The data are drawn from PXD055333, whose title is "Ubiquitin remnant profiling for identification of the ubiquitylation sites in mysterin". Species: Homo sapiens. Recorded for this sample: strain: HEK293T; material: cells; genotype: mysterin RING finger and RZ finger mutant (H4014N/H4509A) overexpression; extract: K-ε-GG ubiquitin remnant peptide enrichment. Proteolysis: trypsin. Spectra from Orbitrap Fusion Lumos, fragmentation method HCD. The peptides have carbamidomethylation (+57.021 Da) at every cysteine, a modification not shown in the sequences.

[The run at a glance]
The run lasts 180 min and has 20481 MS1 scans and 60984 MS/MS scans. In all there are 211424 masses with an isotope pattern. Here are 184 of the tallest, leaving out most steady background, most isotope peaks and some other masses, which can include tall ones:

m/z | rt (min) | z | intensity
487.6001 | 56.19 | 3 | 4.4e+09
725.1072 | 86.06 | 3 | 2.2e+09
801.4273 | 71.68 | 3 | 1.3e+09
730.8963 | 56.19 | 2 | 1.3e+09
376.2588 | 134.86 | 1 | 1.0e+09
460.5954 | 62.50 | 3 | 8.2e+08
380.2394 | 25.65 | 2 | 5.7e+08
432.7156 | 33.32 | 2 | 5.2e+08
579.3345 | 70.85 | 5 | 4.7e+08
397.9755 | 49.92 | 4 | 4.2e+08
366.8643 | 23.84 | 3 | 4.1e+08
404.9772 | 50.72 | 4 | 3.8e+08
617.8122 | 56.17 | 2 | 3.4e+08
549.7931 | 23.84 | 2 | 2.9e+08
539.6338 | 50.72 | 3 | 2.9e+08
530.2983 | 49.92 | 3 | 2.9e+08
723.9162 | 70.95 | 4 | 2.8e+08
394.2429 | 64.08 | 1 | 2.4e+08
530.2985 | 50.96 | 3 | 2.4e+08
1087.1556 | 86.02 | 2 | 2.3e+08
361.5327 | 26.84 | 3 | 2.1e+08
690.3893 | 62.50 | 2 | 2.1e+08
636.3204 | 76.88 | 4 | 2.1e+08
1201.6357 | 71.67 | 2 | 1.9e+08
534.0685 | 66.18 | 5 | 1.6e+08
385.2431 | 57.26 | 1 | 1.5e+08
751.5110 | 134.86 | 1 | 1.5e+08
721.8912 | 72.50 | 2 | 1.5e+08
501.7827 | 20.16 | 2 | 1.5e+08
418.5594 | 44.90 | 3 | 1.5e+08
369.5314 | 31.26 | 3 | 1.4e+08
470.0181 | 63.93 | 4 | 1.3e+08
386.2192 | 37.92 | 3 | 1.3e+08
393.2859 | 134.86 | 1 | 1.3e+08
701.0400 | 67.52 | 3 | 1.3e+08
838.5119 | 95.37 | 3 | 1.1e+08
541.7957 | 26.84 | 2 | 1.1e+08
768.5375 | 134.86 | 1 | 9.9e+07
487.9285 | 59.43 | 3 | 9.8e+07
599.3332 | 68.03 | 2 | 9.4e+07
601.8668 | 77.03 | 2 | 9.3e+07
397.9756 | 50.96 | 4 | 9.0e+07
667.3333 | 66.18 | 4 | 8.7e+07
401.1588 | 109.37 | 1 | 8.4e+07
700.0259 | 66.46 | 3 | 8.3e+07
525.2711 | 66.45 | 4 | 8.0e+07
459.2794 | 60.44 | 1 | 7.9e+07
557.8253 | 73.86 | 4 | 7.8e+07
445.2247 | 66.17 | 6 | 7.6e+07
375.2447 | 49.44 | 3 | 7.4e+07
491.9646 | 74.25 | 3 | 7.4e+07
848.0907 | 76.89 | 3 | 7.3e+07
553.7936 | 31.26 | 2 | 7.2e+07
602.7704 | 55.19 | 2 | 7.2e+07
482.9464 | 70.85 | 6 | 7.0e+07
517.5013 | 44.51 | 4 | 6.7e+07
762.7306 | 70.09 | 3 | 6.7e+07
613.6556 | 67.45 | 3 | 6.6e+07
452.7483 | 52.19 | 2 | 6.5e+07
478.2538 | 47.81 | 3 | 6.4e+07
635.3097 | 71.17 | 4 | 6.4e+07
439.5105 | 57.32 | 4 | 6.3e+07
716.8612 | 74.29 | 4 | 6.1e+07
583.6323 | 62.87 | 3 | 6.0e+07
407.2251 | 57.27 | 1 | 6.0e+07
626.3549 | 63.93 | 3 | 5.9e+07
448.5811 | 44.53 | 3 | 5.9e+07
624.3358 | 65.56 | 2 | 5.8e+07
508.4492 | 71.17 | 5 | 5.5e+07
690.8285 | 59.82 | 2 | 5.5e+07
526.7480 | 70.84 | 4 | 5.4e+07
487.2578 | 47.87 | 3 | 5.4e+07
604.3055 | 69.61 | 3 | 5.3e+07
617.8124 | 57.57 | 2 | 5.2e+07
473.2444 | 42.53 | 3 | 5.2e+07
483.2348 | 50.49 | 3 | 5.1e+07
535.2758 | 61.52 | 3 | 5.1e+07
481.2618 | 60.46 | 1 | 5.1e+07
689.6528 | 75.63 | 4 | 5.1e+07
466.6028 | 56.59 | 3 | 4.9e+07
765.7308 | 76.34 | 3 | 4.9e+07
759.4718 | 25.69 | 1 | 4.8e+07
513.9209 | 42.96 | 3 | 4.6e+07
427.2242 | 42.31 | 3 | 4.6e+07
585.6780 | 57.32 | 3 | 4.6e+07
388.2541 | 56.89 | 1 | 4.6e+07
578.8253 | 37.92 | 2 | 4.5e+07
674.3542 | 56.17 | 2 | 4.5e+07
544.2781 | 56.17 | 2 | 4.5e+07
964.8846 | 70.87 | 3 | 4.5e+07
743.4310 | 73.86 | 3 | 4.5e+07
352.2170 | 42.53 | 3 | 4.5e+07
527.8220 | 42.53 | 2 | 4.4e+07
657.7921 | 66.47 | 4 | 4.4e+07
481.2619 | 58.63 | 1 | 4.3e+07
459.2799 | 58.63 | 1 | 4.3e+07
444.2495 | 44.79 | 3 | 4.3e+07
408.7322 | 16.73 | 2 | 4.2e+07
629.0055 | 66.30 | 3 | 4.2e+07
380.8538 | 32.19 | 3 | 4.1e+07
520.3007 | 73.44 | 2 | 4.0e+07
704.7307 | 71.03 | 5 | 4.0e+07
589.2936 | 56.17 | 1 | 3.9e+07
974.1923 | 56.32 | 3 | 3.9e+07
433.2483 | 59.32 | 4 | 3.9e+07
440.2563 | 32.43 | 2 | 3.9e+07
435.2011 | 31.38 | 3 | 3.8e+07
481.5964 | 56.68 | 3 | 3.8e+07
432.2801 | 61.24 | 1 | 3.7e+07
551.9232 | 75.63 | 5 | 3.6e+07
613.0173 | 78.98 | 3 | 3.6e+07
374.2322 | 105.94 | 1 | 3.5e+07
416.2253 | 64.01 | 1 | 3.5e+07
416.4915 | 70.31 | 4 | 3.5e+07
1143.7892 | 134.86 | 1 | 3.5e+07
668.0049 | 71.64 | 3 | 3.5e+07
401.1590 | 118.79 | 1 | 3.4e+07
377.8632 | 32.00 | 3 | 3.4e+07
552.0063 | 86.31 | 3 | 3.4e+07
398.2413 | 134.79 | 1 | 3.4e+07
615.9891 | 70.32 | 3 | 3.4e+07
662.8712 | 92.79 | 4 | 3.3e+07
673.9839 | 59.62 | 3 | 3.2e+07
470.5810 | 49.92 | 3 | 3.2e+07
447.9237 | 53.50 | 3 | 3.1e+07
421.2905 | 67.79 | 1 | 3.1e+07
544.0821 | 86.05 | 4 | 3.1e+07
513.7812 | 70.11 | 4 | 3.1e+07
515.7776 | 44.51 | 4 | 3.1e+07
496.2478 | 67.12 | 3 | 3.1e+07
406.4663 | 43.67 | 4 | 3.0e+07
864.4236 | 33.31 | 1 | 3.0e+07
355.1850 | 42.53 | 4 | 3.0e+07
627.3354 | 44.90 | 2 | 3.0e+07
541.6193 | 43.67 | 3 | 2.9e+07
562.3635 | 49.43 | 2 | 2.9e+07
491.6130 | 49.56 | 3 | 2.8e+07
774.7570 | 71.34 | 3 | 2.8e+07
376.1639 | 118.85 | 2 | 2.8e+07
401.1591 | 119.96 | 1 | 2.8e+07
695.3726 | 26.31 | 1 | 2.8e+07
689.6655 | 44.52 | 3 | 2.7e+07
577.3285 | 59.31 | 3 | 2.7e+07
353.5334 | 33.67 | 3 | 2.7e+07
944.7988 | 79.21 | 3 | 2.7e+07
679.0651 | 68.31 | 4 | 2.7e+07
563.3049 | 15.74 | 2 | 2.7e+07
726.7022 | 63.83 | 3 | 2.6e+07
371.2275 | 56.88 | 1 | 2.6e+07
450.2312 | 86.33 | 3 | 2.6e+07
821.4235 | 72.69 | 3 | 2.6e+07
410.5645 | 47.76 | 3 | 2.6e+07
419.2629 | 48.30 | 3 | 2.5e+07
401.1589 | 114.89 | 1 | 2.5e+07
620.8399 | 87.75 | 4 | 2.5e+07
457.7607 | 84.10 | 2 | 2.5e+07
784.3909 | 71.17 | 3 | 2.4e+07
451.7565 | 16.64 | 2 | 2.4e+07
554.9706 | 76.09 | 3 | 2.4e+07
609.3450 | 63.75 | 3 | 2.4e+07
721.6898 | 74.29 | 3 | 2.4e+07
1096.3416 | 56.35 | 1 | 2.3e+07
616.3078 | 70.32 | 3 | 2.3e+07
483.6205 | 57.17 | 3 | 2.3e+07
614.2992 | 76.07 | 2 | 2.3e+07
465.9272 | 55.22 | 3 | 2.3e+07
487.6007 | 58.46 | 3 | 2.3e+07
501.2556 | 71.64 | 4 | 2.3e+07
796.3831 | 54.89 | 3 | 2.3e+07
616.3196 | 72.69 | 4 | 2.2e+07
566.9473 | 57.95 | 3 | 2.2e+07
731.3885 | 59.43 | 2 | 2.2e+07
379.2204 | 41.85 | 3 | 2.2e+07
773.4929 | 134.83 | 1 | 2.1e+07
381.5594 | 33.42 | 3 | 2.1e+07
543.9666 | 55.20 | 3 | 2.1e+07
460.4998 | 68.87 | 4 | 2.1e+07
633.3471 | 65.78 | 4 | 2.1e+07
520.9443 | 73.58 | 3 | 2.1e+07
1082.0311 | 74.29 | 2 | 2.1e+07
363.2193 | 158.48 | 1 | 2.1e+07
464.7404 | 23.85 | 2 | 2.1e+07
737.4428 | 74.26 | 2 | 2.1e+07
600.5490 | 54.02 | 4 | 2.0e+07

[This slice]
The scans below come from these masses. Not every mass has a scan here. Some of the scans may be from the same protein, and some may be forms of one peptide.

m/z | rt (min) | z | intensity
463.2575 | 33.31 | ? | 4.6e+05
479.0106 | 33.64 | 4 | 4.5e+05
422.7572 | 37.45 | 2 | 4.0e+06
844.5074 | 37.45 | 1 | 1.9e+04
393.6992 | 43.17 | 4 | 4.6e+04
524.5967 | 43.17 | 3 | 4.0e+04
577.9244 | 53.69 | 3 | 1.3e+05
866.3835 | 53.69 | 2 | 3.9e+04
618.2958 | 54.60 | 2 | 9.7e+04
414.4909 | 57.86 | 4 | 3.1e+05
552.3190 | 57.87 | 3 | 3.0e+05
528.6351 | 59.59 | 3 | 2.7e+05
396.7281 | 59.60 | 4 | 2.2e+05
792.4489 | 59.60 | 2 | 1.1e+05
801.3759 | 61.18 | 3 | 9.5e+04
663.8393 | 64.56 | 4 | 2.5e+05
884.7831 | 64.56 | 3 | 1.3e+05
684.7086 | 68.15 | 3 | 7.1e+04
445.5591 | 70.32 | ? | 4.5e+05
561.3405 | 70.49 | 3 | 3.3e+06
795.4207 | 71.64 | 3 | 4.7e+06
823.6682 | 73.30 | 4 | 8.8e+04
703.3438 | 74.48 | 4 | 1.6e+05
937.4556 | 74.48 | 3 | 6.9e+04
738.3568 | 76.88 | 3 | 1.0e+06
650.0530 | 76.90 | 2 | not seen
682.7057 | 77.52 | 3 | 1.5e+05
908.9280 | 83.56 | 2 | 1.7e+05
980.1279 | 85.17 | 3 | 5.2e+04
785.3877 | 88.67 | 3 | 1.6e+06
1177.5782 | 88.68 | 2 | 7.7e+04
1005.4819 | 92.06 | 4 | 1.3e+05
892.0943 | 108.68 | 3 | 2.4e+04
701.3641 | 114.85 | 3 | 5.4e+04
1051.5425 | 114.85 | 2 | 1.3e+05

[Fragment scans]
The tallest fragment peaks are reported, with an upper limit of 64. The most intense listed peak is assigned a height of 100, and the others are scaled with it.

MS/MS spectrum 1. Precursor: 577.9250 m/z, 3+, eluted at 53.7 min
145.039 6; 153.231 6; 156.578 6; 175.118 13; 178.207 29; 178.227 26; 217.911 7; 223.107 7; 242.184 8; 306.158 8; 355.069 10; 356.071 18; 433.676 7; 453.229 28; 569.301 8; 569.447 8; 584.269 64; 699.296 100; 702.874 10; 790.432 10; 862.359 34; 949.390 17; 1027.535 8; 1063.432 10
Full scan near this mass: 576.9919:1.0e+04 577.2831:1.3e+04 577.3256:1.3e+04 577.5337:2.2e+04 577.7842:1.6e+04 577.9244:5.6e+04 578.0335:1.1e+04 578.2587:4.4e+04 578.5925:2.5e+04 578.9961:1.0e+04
Identified fragments: 175.12 is y1, 306.16 is y2, 453.23 is y3, 584.27 is y4, 699.30 is y5, 862.36 is y6, 949.39 is y7, 1063.43 is y8
Candidate peptides:
  NPK(+114.04)QSNSYDMFMR [99%]
From: Aspartate--tRNA ligase, cytoplasmic (DARS1, P14868)

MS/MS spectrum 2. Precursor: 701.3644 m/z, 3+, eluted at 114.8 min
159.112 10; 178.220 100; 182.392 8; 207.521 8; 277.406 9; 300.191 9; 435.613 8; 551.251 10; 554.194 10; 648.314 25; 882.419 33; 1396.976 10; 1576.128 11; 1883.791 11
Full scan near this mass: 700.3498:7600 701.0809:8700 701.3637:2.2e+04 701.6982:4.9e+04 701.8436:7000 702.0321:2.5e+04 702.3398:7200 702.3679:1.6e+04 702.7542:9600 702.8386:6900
Identified fragments: 648.31 is y5, 882.42 is y7, 300.19 is b3, 159.11 is a2
Candidate peptides:
  SVLFQIFSQGISFPSWMK [60%]
From: Inactive ubiquitin thioesterase OTULINL (OTULINL, Q9NUU6), if the peptide is right

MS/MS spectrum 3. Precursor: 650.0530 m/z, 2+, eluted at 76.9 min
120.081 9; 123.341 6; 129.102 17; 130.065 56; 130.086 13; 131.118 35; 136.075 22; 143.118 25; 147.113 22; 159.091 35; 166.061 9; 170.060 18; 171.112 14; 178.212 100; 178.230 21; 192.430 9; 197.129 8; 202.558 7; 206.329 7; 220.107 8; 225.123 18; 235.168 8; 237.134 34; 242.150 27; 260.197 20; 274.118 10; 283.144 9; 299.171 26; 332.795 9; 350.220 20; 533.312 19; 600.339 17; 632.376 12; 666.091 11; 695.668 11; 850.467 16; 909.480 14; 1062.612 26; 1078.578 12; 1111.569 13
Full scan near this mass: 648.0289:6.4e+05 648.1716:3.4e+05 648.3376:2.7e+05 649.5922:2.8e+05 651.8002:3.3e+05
Identified fragments: nothing assigned
Candidate peptides: unassigned

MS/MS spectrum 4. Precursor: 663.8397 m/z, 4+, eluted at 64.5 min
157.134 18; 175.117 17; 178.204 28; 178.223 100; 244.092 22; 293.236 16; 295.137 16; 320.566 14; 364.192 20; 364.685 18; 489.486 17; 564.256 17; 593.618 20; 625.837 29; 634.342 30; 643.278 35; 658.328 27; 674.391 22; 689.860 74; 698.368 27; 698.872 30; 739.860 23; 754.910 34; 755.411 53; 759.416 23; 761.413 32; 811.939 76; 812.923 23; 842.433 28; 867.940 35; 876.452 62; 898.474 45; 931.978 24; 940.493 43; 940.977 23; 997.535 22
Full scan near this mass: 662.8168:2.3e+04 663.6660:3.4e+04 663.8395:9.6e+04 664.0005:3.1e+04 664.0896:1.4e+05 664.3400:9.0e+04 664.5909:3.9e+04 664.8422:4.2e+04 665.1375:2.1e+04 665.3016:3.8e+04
Identified fragments: 674.39 is y6, 761.41 is y7, 898.47 is y8, 634.34 is y11^2, 698.37 is y12^2, 754.91 is y13^2, 811.94 is y14^2, 876.45 is y15^2, 940.49 is y16^2, 244.09 is b2, 625.84 is y11-NH3^2, 689.86 is y12-NH3^2, 867.94 is y15-NH3^2, 931.98 is y16-NH3^2, 643.28 is b5-NH3, 564.26 is b9-NH3^2, 698.87 is y12^2 13C, 755.41 is y13^2 13C
Candidate peptides:
  QDSSK(+114.04)LQENLQQLQHSTNQLAK [90%]
From: Syntaxin-12 (STX12, Q86Y82)

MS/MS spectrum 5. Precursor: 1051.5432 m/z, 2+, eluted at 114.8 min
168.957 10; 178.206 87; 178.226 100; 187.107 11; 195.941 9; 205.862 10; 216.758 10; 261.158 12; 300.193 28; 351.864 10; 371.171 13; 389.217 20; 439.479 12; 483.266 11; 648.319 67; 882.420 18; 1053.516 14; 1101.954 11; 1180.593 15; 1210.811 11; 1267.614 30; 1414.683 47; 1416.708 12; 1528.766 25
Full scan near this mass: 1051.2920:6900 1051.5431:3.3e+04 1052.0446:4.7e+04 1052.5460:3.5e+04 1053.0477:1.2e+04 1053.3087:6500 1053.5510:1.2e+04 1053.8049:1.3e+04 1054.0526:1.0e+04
Identified fragments: 648.32 is y5, 882.42 is y7, 1180.59 is y10, 1267.61 is y11, 1414.68 is y12, 187.11 is b2, 300.19 is b3, 371.17 is internal PSW, 389.22 is internal LFQ
Candidate peptides:
  SVLFQIFSQGISFPSWMK [90%]
From: Inactive ubiquitin thioesterase OTULINL (OTULINL, Q9NUU6)

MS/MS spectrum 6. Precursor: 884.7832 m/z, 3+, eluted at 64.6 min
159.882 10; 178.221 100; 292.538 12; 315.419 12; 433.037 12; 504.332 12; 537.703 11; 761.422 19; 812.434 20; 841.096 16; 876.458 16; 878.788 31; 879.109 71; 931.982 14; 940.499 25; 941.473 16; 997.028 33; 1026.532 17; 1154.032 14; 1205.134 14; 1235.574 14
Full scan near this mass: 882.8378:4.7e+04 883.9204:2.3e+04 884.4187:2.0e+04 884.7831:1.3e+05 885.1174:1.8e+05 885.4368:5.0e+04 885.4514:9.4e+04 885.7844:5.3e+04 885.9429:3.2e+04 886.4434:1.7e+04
The same neutral mass as scan 4, in a different charge state and at about the same time. The peaks in common include scan 4's y7, y15^2 and y16^2.
Identified fragments: 761.42 is y7, 1026.53 is y9, 876.46 is y15^2, 940.50 is y16^2, 997.03 is y17^2, 1205.13 is y20^2, 931.98 is y16-NH3^2, 878.79 is parent-H2O^3, 879.11 is parent-NH3^3
Candidate peptides:
  QDSSK(+114.04)LQENLQQLQHSTNQLAK [90%]
From: Syntaxin-12 (STX12, Q86Y82)

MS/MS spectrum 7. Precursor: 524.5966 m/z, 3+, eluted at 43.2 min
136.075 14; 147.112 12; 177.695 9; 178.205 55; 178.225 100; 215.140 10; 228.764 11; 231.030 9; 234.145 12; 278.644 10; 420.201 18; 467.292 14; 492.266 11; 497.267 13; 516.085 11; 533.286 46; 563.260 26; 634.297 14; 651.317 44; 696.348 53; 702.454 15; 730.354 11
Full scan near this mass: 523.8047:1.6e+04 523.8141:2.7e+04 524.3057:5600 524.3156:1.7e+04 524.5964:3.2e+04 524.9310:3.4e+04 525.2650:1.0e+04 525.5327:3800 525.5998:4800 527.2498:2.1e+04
Identified fragments: 420.20 is y3, 533.29 is y4, 696.35 is y5, 563.26 is b4, 634.30 is b5, 136.08 is immonium Y
Candidate peptides:
  YRQDAK(+114.04)YLNMR [99%]
From: Vesicle-trafficking protein SEC22b (SEC22B, O75396)

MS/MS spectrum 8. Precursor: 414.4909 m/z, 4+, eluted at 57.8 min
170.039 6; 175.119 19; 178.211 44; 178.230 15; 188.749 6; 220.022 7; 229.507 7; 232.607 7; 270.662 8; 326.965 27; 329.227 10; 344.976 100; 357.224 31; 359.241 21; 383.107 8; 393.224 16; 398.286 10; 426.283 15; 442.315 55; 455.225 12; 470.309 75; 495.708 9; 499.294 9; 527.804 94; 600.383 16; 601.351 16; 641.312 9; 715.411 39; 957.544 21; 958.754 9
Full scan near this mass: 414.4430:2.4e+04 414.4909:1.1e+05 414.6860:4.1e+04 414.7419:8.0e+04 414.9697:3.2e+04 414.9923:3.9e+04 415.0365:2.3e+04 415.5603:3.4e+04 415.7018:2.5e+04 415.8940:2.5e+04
Identified fragments: 175.12 is y1, 359.24 is y3, 600.38 is y5, 715.41 is y6, 957.54 is y7, 527.80 is y8^2, 357.22 is b3, 470.31 is b4, 601.35 is b5, 329.23 is a3, 442.32 is a4, 455.23 is internal PK(+114.04)D
Candidate peptides:
  RVTIMPK(+114.04)DIQLAR [99%]
From: Histone H3.3 (H3-3A, P84243) (or a close relative)

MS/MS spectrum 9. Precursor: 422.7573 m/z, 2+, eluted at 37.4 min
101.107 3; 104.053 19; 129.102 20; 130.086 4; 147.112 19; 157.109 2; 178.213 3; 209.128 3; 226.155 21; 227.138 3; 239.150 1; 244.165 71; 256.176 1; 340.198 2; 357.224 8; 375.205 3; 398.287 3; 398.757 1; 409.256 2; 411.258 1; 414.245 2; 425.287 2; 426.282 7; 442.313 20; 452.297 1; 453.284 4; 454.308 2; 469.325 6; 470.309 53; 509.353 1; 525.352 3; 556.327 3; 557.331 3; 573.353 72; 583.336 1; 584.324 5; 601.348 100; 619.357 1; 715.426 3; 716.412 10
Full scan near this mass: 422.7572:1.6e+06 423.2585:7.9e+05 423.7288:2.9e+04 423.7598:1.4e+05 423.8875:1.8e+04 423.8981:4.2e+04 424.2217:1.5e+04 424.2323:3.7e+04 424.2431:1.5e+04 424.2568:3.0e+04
Compared with scan 8, the neutral mass is about 810.43 Da lighter. Shared peaks include scan 8's b3, b4 and b5. Shifted by that mass: that scan's y7 to 147.11 (y1 here).
Identified fragments: 147.11 is y1, 244.17 is y2, 375.21 is y3, 256.18 is b2, 357.22 is b3, 470.31 is b4, 601.35 is b5, 129.10 is y1-H2O, 130.09 is y1-NH3, 226.16 is y2-H2O, 227.14 is y2-NH3, 239.15 is b2-NH3, 340.20 is b3-NH3, 452.30 is b4-H2O, 453.28 is b4-NH3, 583.34 is b5-H2O, 584.32 is b5-NH3, 442.31 is a4, 573.35 is a5, 414.25 is parent-NH3^2, 101.11 is immonium K, 104.05 is immonium M
Candidate peptides:
  RVTIMPK [99%]
From: Histone H3.3 (H3-3A, P84243) (or a close relative)

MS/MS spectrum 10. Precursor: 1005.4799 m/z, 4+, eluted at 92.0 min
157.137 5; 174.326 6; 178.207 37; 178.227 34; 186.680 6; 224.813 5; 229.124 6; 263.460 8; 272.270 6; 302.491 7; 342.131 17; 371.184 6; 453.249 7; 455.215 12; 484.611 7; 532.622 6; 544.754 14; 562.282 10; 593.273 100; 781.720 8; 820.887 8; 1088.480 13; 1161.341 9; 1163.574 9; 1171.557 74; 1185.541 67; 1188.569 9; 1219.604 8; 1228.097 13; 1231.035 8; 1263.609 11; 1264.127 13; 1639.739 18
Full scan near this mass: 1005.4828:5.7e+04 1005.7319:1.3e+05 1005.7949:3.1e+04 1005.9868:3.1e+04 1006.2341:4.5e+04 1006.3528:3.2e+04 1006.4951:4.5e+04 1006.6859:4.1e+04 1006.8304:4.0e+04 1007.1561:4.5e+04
Identified fragments: nothing assigned
Candidate peptides: no peptide assigned

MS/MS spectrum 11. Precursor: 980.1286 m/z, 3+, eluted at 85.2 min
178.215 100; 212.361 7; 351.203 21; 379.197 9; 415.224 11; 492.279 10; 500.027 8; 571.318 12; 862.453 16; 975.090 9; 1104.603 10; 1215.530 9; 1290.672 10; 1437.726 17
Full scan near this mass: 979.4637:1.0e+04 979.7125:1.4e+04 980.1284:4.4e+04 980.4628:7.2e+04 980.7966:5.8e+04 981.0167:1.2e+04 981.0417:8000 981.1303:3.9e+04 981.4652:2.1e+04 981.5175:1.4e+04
Identified fragments: 415.22 is y4, 571.32 is y5, 862.45 is y7, 1104.60 is y8, 1290.67 is y9, 1437.73 is y10, 379.20 is b4-H2O, 492.28 is b5-H2O
Candidate peptides:
  EPGLLASCSDDGEVAFWK(+114.04)YQRPEGL [60%]
From: Probable cytosolic iron-sulfur protein assembly protein CIAO1 (CIAO1, O76071), if the peptide is right

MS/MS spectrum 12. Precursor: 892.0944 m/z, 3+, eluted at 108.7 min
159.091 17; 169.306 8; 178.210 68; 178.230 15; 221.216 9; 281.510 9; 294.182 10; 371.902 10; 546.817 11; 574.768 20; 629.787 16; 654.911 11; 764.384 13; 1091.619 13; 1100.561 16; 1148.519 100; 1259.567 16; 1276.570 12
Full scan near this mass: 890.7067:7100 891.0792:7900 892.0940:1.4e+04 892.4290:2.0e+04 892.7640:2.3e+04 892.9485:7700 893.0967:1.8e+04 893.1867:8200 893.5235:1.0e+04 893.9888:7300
Identified fragments: 294.18 is y6^2, 1148.52 is b10, 574.77 is b10^2
Candidate peptides:
  VM(+15.99)DDDMLKLAVGDQGPQEEAGQLAK [30%]
  VMDDDM(+15.99)LKLAVGDQGPQEEAGQLAK [30%]
The peaks do not settle the modification site.
From: Dynein regulatory complex subunit 3 (DRC3, Q9H069), if the peptide is right

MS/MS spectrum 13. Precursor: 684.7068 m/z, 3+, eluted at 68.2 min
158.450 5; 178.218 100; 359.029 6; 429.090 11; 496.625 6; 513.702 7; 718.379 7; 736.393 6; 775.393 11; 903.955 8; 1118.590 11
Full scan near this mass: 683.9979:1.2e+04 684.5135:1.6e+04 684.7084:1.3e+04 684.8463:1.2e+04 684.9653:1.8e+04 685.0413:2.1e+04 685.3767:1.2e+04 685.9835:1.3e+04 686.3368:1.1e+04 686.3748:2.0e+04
Identified fragments: 718.38 is y6, 775.39 is y7, 1118.59 is y9, 736.39 is b7
Candidate peptides:
  HALDVLSVVTK(+114.04)GSENQIK [60%]
From: Inhibitor of Bruton tyrosine kinase (IBTK, Q9P2D0), if the peptide is right

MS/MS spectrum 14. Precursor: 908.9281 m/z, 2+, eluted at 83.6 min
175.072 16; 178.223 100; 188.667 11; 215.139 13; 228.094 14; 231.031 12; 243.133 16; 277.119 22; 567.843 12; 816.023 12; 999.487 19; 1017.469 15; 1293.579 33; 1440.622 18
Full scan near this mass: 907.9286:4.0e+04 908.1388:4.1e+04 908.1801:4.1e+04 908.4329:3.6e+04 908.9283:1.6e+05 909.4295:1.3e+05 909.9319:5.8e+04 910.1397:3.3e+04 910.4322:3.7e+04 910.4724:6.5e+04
Identified fragments: 243.13 is b2, 1017.47 is b9, 1293.58 is b11, 215.14 is a2
Candidate peptides:
  ELTEEKESAFEFLSSA [60%]
From: Malate dehydrogenase, cytoplasmic (MDH1, P40925), if the peptide is right

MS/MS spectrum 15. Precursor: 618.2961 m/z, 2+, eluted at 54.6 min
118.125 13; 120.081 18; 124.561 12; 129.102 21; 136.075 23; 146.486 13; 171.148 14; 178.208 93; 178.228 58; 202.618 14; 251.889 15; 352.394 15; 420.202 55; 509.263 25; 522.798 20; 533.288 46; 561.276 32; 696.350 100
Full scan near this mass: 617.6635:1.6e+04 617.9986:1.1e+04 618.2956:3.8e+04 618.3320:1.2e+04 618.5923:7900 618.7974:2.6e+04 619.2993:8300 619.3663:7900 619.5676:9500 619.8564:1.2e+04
Compared with scan 7, the neutral mass is about 336.19 Da lighter. The peaks in common include scan 7's y3, y4 and y5.
Identified fragments: 420.20 is y3, 533.29 is y4, 696.35 is y5, 136.08 is immonium Y
Candidate peptides:
  (-17.03)-QDAK(+114.04)YLNMR [90%]
From: Vesicle-trafficking protein SEC22b (SEC22B, O75396)

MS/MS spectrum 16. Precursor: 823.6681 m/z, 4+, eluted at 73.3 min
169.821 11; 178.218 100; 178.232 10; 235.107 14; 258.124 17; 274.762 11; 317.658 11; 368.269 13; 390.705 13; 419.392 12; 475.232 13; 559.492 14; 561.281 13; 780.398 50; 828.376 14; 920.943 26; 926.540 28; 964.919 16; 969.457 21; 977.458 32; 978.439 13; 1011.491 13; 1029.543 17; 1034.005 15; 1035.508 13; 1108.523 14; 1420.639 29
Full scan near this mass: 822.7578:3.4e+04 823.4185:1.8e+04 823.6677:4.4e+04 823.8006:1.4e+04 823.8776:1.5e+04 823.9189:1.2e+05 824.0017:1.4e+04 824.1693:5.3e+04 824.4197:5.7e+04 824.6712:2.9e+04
Identified fragments: 780.40 is y7, 390.71 is y7^2, 977.46 is y17^2, 1034.01 is y18^2
Candidate peptides:
  LGVTANDVK(+114.04)NVIIWGNHSSTQYPDVNHAK [60%]
From: Malate dehydrogenase, cytoplasmic (MDH1, P40925), if the peptide is right

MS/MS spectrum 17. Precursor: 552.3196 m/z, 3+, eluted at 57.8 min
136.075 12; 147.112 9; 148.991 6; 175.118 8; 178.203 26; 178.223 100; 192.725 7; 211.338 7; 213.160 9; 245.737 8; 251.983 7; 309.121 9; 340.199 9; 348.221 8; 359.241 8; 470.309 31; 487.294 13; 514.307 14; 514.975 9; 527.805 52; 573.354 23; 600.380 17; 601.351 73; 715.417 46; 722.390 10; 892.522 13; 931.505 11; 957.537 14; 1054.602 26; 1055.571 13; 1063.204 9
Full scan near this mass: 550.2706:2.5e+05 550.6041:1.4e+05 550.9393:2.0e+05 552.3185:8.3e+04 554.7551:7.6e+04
Same neutral mass as scan 8, in a different charge state and at about the same time. Recurring here: scan 8's b4, b5, y1, y3, y5, y6, y7 and y8^2.
Identified fragments: 175.12 is y1, 359.24 is y3, 487.29 is y4, 600.38 is y5, 715.42 is y6, 957.54 is y7, 1054.60 is y8, 527.81 is y8^2, 470.31 is b4, 601.35 is b5, 1055.57 is b8, 340.20 is b3-NH3, 573.35 is a5
Candidate peptides:
  RVTIMPK(+114.04)DIQLAR [99%]
From: Histone H3.3 (H3-3A, P84243) (or a close relative)

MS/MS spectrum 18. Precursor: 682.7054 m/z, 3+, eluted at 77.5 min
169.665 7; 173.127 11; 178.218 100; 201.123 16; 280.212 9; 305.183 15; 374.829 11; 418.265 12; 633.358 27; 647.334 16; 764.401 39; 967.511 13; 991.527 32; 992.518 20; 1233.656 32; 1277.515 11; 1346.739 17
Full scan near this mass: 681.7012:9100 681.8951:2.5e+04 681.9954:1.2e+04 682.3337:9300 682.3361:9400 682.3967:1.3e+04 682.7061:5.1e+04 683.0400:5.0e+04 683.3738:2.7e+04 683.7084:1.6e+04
Identified fragments: 305.18 is y3, 418.27 is y4, 633.36 is y6, 764.40 is y7, 991.53 is y9, 1233.66 is y10, 1346.74 is y11, 201.12 is b2, 173.13 is a2
Candidate peptides:
  ISQATAQIK(+114.04)NLMSQLGTK [90%]
From: Syntaxin-12 (STX12, Q86Y82)

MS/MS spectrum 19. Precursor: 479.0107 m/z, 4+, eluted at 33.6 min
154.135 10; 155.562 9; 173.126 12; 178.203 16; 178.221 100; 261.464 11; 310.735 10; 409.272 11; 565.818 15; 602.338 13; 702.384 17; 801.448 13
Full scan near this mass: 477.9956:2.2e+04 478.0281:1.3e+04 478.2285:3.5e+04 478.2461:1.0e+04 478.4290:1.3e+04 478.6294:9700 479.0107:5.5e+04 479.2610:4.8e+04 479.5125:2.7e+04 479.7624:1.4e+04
Identified fragments: 702.38 is y6, 801.45 is y7, 565.82 is y9^2
Candidate peptides:
  LHATTSTASK(+114.04)VNTSKPR [55%]
  LHATTSTASKVNTSK(+114.04)PR [5%]
The peaks do not settle the modification site.
From: Zinc finger protein 280C (ZNF280C, Q8ND82), if the peptide is right

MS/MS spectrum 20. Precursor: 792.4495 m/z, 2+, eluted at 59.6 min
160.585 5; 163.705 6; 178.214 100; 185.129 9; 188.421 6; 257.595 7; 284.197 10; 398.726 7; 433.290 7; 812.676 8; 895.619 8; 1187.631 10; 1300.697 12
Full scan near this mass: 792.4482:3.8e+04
Identified fragments: 1187.63 is y9, 1300.70 is y10, 185.13 is b2, 284.20 is b3
Candidate peptides:
  LAVLSSSLTHWK(+114.04)K [85%]
From: Ragulator complex protein LAMTOR1 (LAMTOR1, Q6IAA8)

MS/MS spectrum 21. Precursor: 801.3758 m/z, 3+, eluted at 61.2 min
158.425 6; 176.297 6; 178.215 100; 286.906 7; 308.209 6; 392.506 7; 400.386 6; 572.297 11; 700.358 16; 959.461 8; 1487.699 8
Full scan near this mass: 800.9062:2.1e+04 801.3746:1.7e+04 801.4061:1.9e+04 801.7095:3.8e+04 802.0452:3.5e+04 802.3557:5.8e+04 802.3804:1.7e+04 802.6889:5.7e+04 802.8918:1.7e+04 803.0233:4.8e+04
Identified fragments: 572.30 is y4, 700.36 is y5, 959.46 is y8
Candidate peptides:
  WNSDDLNASPK(+114.04)TSATQPWNR [60%]
From: TELO2-interacting protein 1 homolog (TTI1, O43156), if the peptide is right

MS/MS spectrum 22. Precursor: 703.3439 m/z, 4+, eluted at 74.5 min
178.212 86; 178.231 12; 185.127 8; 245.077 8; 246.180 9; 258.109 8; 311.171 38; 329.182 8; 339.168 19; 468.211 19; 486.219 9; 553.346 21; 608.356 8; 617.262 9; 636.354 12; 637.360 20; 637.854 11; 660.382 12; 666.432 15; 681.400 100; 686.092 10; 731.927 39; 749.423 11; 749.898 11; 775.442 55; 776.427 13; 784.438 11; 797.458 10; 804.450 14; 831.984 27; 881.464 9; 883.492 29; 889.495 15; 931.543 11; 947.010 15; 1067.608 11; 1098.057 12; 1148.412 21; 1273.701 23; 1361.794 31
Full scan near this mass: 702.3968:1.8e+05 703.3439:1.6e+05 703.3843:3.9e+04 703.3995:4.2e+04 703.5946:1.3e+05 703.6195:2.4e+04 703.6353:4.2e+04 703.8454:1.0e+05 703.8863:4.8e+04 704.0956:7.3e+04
Identified fragments: 246.18 is y2, 553.35 is y5, 666.43 is y6, 1361.79 is y11, 681.40 is y11^2, 731.93 is y12^2, 775.44 is y13^2, 831.98 is y14^2, 889.50 is y15^2, 947.01 is y16^2, 258.11 is b3, 486.22 is b5, 617.26 is b6, 1148.41 is b11, 339.17 is b4-H2O, 468.21 is b5-H2O, 245.08 is internal DE
Candidate peptides:
  EAGVEMGDEDDLSTPNEK(+114.04)LLGHLVK [99%]
From: Aspartate--tRNA ligase, cytoplasmic (DARS1, P14868)

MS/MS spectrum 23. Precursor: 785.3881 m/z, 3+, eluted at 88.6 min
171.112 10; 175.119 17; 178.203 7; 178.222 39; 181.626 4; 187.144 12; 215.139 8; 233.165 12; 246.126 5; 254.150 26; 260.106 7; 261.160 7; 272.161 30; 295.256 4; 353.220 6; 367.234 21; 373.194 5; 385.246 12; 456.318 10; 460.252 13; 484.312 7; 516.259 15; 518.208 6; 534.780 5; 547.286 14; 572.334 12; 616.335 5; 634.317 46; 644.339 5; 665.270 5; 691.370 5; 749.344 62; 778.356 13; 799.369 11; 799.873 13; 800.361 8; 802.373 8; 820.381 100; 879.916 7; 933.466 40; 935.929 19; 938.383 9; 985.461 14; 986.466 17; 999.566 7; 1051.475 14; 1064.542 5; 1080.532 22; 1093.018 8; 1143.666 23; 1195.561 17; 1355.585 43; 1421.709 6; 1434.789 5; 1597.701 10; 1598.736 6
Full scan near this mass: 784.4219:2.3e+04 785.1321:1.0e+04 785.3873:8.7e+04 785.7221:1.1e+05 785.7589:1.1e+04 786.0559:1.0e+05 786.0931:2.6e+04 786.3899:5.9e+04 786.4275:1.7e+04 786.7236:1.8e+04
Identified fragments: 175.12 is y1, 460.25 is y4, 547.29 is y5, 634.32 is y6, 749.34 is y7, 820.38 is y8, 933.47 is y9, 1080.53 is y10, 1195.56 is y11, 1355.59 is y12, 799.37 is y13^2, 935.93 is y15^2, 985.46 is y16^2, 171.11 is b2, 272.16 is b3, 385.25 is b4, 484.31 is b5, 644.34 is b6, 999.57 is b8, 1421.71 is b11, 802.37 is y8-H2O, 254.15 is b3-H2O, 367.23 is b4-H2O, 456.32 is a5, 187.14 is internal IT-CO, 215.14 is internal IT, 233.17 is internal FL-CO, 260.11 is internal VC, 261.16 is internal FL, 373.19 is internal LVC, 516.26 is internal CLK(+114.04), 518.21 is internal K(+114.04)CD, 665.27 is internal K(+114.04)CDF, 799.87 is y13^2 13C
Candidate peptides:
  GITLVCLK(+114.04)CDFLADSSGLDR [99%]
From: Zinc finger protein 280C (ZNF280C, Q8ND82)

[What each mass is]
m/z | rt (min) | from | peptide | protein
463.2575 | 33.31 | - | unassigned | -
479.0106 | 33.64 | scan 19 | LHATTSTASK(+114.04)VNTSKPR (uncertain) | ZNF280C, if the peptide is right
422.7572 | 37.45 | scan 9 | RVTIMPK | H3-3A (or a close relative)
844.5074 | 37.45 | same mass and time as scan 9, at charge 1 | RVTIMPK | H3-3A (or a close relative)
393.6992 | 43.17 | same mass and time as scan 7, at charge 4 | YRQDAK(+114.04)YLNMR | SEC22B
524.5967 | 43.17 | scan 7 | YRQDAK(+114.04)YLNMR | SEC22B
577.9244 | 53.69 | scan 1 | NPK(+114.04)QSNSYDMFMR | DARS1
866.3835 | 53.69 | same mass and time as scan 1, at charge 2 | NPK(+114.04)QSNSYDMFMR | DARS1
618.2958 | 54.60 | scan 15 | (-17.03)-QDAK(+114.04)YLNMR | SEC22B
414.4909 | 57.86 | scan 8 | RVTIMPK(+114.04)DIQLAR | H3-3A (or a close relative)
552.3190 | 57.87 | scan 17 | RVTIMPK(+114.04)DIQLAR | H3-3A (or a close relative)
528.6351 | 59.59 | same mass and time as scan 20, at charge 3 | LAVLSSSLTHWK(+114.04)K | LAMTOR1
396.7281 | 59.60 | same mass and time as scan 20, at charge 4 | LAVLSSSLTHWK(+114.04)K | LAMTOR1
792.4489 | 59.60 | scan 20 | LAVLSSSLTHWK(+114.04)K | LAMTOR1
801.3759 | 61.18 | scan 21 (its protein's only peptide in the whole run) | WNSDDLNASPK(+114.04)TSATQPWNR (uncertain) | TTI1, if the peptide is right (rests on one peptide)
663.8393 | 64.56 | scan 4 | QDSSK(+114.04)LQENLQQLQHSTNQLAK | STX12
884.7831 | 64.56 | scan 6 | QDSSK(+114.04)LQENLQQLQHSTNQLAK | STX12
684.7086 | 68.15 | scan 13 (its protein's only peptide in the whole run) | HALDVLSVVTK(+114.04)GSENQIK (uncertain) | IBTK, if the peptide is right (rests on one peptide)
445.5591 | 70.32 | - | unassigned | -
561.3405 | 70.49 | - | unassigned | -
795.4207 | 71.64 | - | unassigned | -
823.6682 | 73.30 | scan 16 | LGVTANDVK(+114.04)NVIIWGNHSSTQYPDVNHAK (uncertain) | MDH1, if the peptide is right
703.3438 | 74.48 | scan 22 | EAGVEMGDEDDLSTPNEK(+114.04)LLGHLVK | DARS1
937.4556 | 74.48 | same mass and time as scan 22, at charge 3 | EAGVEMGDEDDLSTPNEK(+114.04)LLGHLVK | DARS1
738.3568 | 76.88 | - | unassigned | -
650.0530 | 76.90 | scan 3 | unassigned | -
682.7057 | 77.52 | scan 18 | ISQATAQIK(+114.04)NLMSQLGTK | STX12
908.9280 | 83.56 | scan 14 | ELTEEKESAFEFLSSA (uncertain) | MDH1, if the peptide is right
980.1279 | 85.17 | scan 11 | EPGLLASCSDDGEVAFWK(+114.04)YQRPEGL (uncertain) | CIAO1, if the peptide is right
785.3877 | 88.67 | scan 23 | GITLVCLK(+114.04)CDFLADSSGLDR | ZNF280C
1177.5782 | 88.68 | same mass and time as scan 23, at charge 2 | GITLVCLK(+114.04)CDFLADSSGLDR | ZNF280C
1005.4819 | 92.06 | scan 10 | unassigned | -
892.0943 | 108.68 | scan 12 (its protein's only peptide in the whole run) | VM(+15.99)DDDMLKLAVGDQGPQEEAGQLAK (only a guess) | DRC3, if the peptide is right (rests on one peptide)
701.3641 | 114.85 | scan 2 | SVLFQIFSQGISFPSWMK (uncertain) | OTULINL, if the peptide is right
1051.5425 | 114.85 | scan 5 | SVLFQIFSQGISFPSWMK | OTULINL

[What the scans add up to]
- Scans 1 and 22: 2 peptides of Aspartate--tRNA ligase, cytoplasmic (DARS1, P14868). These scans cover residues 357-381 and 409-421 of its 501 residues.
- Scans 4, 6 and 18: 2 peptides of Syntaxin-12 (STX12, Q86Y82). These scans cover residues 36-75 of its 276 residues.
- Scans 7 and 15: 2 peptides of Vesicle-trafficking protein SEC22b (SEC22B, O75396). These scans cover residues 180-190 of its 215 residues.
- Scans 8, 9 and 17: 2 peptides of Histone H3.3 (H3-3A, P84243). These scans cover residues 117-129 of its 136 residues. Each could also come from a close relative.